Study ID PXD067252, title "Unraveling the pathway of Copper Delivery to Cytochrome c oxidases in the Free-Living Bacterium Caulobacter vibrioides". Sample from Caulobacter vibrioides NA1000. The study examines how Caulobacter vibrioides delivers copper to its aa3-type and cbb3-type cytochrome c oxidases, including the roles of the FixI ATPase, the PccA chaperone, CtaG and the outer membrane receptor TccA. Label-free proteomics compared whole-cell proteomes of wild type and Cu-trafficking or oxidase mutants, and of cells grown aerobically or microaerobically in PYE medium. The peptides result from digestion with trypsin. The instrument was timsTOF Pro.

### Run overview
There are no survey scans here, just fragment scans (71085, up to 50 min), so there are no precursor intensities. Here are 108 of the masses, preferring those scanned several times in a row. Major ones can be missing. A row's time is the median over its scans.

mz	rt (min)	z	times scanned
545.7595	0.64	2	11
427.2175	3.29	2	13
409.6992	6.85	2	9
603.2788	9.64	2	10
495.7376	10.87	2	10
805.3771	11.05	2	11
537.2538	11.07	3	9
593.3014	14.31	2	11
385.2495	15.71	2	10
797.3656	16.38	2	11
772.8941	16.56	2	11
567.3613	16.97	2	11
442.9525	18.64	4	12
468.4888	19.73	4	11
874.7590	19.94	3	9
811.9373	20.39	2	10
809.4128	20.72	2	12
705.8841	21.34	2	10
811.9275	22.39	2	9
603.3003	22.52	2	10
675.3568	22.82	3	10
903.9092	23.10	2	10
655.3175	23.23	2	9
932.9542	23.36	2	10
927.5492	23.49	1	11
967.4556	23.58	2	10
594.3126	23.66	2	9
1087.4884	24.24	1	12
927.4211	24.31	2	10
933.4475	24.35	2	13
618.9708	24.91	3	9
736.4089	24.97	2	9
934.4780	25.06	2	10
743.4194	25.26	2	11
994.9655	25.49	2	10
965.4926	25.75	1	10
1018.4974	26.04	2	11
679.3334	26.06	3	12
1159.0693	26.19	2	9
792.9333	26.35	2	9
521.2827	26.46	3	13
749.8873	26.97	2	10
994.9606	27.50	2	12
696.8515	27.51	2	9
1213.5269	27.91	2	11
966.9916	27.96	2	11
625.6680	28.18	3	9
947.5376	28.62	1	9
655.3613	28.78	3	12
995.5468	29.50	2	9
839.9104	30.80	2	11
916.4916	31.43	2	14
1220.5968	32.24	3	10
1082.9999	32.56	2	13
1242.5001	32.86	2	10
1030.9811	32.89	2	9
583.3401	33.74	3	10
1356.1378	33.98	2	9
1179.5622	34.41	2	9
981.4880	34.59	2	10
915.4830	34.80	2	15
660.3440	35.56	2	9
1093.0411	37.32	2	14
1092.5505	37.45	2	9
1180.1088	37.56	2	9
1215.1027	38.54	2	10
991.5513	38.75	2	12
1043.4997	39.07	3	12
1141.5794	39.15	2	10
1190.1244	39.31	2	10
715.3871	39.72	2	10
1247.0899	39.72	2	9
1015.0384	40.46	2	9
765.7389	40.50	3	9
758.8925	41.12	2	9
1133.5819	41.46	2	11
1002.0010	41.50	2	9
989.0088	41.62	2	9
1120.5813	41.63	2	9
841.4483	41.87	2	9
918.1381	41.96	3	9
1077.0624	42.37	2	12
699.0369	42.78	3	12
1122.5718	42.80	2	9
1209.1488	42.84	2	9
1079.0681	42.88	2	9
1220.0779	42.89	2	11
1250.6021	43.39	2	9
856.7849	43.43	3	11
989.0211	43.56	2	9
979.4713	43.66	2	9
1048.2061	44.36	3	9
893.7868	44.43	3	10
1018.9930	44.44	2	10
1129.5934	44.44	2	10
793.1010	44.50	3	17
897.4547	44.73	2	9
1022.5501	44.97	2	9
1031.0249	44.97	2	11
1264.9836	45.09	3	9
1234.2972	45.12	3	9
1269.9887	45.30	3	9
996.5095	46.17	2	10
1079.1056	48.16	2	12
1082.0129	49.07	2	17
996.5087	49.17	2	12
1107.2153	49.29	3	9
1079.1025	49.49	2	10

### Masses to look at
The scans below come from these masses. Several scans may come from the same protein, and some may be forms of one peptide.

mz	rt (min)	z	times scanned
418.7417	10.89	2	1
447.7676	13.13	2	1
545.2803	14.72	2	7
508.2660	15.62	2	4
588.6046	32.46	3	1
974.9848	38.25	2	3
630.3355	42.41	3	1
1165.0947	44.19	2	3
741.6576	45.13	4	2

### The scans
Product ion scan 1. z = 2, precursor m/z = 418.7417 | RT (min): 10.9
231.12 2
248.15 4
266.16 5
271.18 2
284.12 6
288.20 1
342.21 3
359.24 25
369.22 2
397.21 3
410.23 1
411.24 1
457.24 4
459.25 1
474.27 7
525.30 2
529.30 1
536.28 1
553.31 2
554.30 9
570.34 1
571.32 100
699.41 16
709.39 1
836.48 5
Candidates, best first:
#1 HKPDALR, probability 0.99
From: Glutamine synthetase (glnA3, A0A0H3CCN7)
Fragment ions:
288.20  y(2) +LR
359.24  y(3) +A
474.27  y(4) +D
571.32  y(5) +P
699.41  y(6) +K
266.16  b(2) +HK
271.18  y(2)-NH3
342.21  y(3)-NH3
457.24  y(4)-NH3
553.31  y(5)-H2O
554.30  y(5)-NH3
248.15  b(2)-H2O
410.23  precursor-NH3^2
836.48  precursor
284.12  int. PDA
397.21  int. PDAL

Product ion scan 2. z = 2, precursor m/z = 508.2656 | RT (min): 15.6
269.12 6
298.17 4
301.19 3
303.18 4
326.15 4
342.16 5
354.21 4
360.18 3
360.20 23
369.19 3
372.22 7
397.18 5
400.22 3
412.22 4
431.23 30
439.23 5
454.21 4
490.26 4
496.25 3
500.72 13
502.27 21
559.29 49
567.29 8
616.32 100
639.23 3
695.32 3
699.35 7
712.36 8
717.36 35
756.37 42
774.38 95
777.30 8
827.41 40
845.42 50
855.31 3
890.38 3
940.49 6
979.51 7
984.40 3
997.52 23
Candidates, best first:
#1 GLAGTGGAAGAGR, probability 0.99
From: Serine-pyruvate aminotransferase (CCNA_02687, A0A0H3CB84)
Fragment ions:
303.18  y(3) +AGR
360.20  y(4) +G
431.23  y(5) +A
502.27  y(6) +A
559.29  y(7) +G
616.32  y(8) +G
717.36  y(9) +T
774.38  y(10) +G
845.42  y(11) +A
400.22  b(5)
699.35  y(9)-H2O
756.37  y(10)-H2O
827.41  y(11)-H2O
940.49  y(12)-H2O
439.23  b(6)-H2O
496.25  b(7)-H2O
567.29  b(8)-H2O
372.22  a(5)

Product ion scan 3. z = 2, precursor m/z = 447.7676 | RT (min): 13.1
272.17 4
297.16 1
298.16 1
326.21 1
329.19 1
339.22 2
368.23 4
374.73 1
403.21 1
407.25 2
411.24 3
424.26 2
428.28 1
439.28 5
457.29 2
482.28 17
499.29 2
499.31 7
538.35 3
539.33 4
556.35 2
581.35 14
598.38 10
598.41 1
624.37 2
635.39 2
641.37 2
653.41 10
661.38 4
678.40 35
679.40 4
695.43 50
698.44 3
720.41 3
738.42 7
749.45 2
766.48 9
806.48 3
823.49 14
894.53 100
Candidates, best first:
#1 AGAPVARPR, probability 0.99
From: Uncharacterized protein (CCNA_00636, A0A0H3C692)
Fragment ions:
272.17  y(2) +PR
428.28  y(3) +R
499.31  y(4) +A
598.38  y(5) +V
695.43  y(6) +P
766.48  y(7) +A
823.49  y(8) +G
297.16  b(4)
720.41  b(8)
411.24  y(3)-NH3
482.28  y(4)-NH3
581.35  y(5)-NH3
678.40  y(6)-NH3
749.45  y(7)-NH3
806.48  y(8)-NH3
894.53  precursor

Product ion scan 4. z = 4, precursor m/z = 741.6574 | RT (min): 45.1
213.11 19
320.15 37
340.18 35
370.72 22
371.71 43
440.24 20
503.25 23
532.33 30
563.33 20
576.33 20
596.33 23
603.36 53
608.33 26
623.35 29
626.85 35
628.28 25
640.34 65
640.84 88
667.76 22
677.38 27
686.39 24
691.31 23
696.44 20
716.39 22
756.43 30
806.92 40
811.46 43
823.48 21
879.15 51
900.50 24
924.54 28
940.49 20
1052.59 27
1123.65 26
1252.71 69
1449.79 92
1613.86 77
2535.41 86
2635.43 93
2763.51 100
Candidates, best first:
#1 SLQTGLRPTGIQVYGLPELEAHAPFLR, probability 0.90
From: Glutamine synthetase (glnA3, A0A0H3CCN7)
Fragment ions:
532.33  y(4)
603.36  y(5) +A
370.72  y(6)^2 +H
811.46  y(7) +A
940.49  y(8) +E
640.34  y(11)^2 +PEL
1449.79  y(13) +GL
806.92  y(14)^2 +Y
2635.43  y(24)
879.15  y(24)^3
2763.51  y(25) +Q
756.43  b(7)
1252.71  b(12)
626.85  b(12)^2
716.39  y(13)-H2O^2
640.84  y(11)^2 isotope

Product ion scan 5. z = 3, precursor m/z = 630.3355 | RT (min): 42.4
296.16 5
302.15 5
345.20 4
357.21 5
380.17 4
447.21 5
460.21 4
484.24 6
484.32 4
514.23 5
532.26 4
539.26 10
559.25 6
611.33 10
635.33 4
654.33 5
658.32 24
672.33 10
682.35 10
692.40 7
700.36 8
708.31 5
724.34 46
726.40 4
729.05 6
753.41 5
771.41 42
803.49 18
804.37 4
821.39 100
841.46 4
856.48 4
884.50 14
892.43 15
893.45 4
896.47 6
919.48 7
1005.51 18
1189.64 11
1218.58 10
Candidates, best first:
#1 VLLGEGMAILAPNANSYR, probability 0.90
From: Glutamine synthetase (glnA3, A0A0H3CCN7)
Fragment ions:
539.26  y(4)
724.34  y(6) +NA
821.39  y(7) +P
892.43  y(8) +A
1005.51  y(9) +L
1189.64  y(11) +AI
700.36  b(7)
771.41  b(8) +A
884.50  b(9) +I
804.37  y(7)-NH3
682.35  b(7)-H2O

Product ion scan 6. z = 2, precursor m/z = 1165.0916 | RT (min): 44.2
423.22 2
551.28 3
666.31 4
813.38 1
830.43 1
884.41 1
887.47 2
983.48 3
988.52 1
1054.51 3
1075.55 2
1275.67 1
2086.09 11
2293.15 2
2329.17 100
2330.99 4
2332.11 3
Candidates, best first:
#1 GGEPPLDFAVASLSTGGQQLTAGR, probability 0.90
From: Uncharacterized protein (CCNA_00636, A0A0H3C692)
Fragment ions:
830.43  y(8)
887.47  y(9) +G
988.52  y(10) +T
1075.55  y(11) +S
1275.67  y(13) +SL
2086.09  y(21)
551.28  b(6)
666.31  b(7) +D
813.38  b(8) +F
884.41  b(9) +A
983.48  b(10) +V
1054.51  b(11) +A
2329.17  precursor
423.22  int. PPLD

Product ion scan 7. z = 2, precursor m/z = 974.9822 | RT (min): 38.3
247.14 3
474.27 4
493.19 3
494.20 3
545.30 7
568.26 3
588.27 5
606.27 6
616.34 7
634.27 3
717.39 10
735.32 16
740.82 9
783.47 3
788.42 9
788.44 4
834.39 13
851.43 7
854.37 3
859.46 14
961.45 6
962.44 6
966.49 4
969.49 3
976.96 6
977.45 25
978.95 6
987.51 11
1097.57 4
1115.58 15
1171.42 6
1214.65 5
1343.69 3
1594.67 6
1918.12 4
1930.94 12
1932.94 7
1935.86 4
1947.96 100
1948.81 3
Candidates, best first:
#1 TFEDLEVQQAATAADLAR, probability 0.99
From: Uncharacterized protein (CCNA_00636, A0A0H3C692)
Fragment ions:
474.27  y(4)
545.30  y(5) +A
616.34  y(6) +A
717.39  y(7) +T
788.42  y(8) +A
859.46  y(9) +A
987.51  y(10) +Q
1115.58  y(11) +Q
1214.65  y(12) +V
1343.69  y(13) +E
493.19  b(4)
606.27  b(5) +L
735.32  b(6) +E
834.39  b(7) +V
962.44  b(8) +Q
969.49  y(10)-H2O
1097.57  y(11)-H2O
588.27  b(5)-H2O
966.49  precursor-NH3^2

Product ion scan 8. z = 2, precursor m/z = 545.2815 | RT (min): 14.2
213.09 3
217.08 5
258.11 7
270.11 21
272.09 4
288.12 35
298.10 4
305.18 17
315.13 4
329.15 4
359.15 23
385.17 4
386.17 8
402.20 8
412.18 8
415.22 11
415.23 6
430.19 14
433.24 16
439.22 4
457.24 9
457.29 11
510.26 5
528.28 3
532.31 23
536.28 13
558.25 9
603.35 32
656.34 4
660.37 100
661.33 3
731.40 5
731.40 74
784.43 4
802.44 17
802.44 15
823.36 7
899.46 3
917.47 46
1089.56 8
Candidates, best first:
#1 ATDAAGAVQTGK, probability 0.99
From: Uncharacterized protein (CCNA_00636, A0A0H3C692)
Fragment ions:
305.18  y(3) +TGK
433.24  y(4) +Q
532.31  y(5) +V
603.35  y(6) +A
660.37  y(7) +G
731.40  y(8) +A
802.44  y(9) +A
917.47  y(10) +D
288.12  b(3) +ATD
359.15  b(4) +A
430.19  b(5) +A
558.25  b(7) +GA
415.23  y(4)-H2O
784.43  y(9)-H2O
899.46  y(10)-H2O
270.11  b(3)-H2O
412.18  b(5)-H2O
402.20  a(5)
536.28  precursor-H2O^2
217.08  int. TD
258.11  int. DAA

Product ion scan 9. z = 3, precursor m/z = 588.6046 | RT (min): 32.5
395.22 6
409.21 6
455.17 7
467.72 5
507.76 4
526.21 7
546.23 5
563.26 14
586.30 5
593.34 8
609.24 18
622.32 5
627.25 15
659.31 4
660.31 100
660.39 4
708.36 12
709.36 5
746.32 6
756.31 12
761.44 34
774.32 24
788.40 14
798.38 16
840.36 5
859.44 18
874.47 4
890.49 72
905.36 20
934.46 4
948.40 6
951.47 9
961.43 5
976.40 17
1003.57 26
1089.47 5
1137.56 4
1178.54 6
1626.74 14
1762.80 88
Candidates, best first:
#1 HGMEATFMAKPWSDR, probability 0.99
From: Glutamine synthetase (glnA3, A0A0H3CCN7)
Fragment ions:
563.26  y(4)
660.31  y(5) +P
788.40  y(6) +K
859.44  y(7) +A
1137.56  y(9) +FM
1626.74  y(14)
455.17  b(4)
526.21  b(5) +A
627.25  b(6) +T
774.32  b(7) +F
905.36  b(8) +M
976.40  b(9) +A
546.23  y(4)-NH3
609.24  b(6)-H2O
756.31  b(7)-H2O
746.32  a(7)
948.40  a(9)
Probable second peptide in the scan: TAIETGITELK/2 at m/z 588.33, with y(6) 660.39, y(7) 761.44, y(8) 890.49, y(9) 1003.57

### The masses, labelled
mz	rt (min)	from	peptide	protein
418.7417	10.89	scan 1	HKPDALR	glnA3
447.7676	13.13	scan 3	AGAPVARPR	Uncharacterized protein (A0A0H3C692)
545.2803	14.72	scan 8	ATDAAGAVQTGK	Uncharacterized protein (A0A0H3C692)
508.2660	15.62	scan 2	GLAGTGGAAGAGR	Serine-pyruvate aminotransferase (A0A0H3CB84)
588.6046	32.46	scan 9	HGMEATFMAKPWSDR	glnA3
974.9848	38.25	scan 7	TFEDLEVQQAATAADLAR	Uncharacterized protein (A0A0H3C692)
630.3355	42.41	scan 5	VLLGEGMAILAPNANSYR	glnA3
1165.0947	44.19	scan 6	GGEPPLDFAVASLSTGGQQLTAGR	Uncharacterized protein (A0A0H3C692)
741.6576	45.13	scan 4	SLQTGLRPTGIQVYGLPELEAHAPFLR	glnA3

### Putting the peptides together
- Scans 1, 4, 5 and 9: 4 peptides of Glutamine synthetase (glnA3, A0A0H3CCN7). These scans cover residues 165-191, 222-228, 247-261 and 301-318 of its 460 residues.
- Scans 3, 6, 7 and 8: 4 peptides of Uncharacterized protein (CCNA_00636, A0A0H3C692). These scans cover residues 47-55, 128-151, 202-213 and 229-246 of its 283 residues.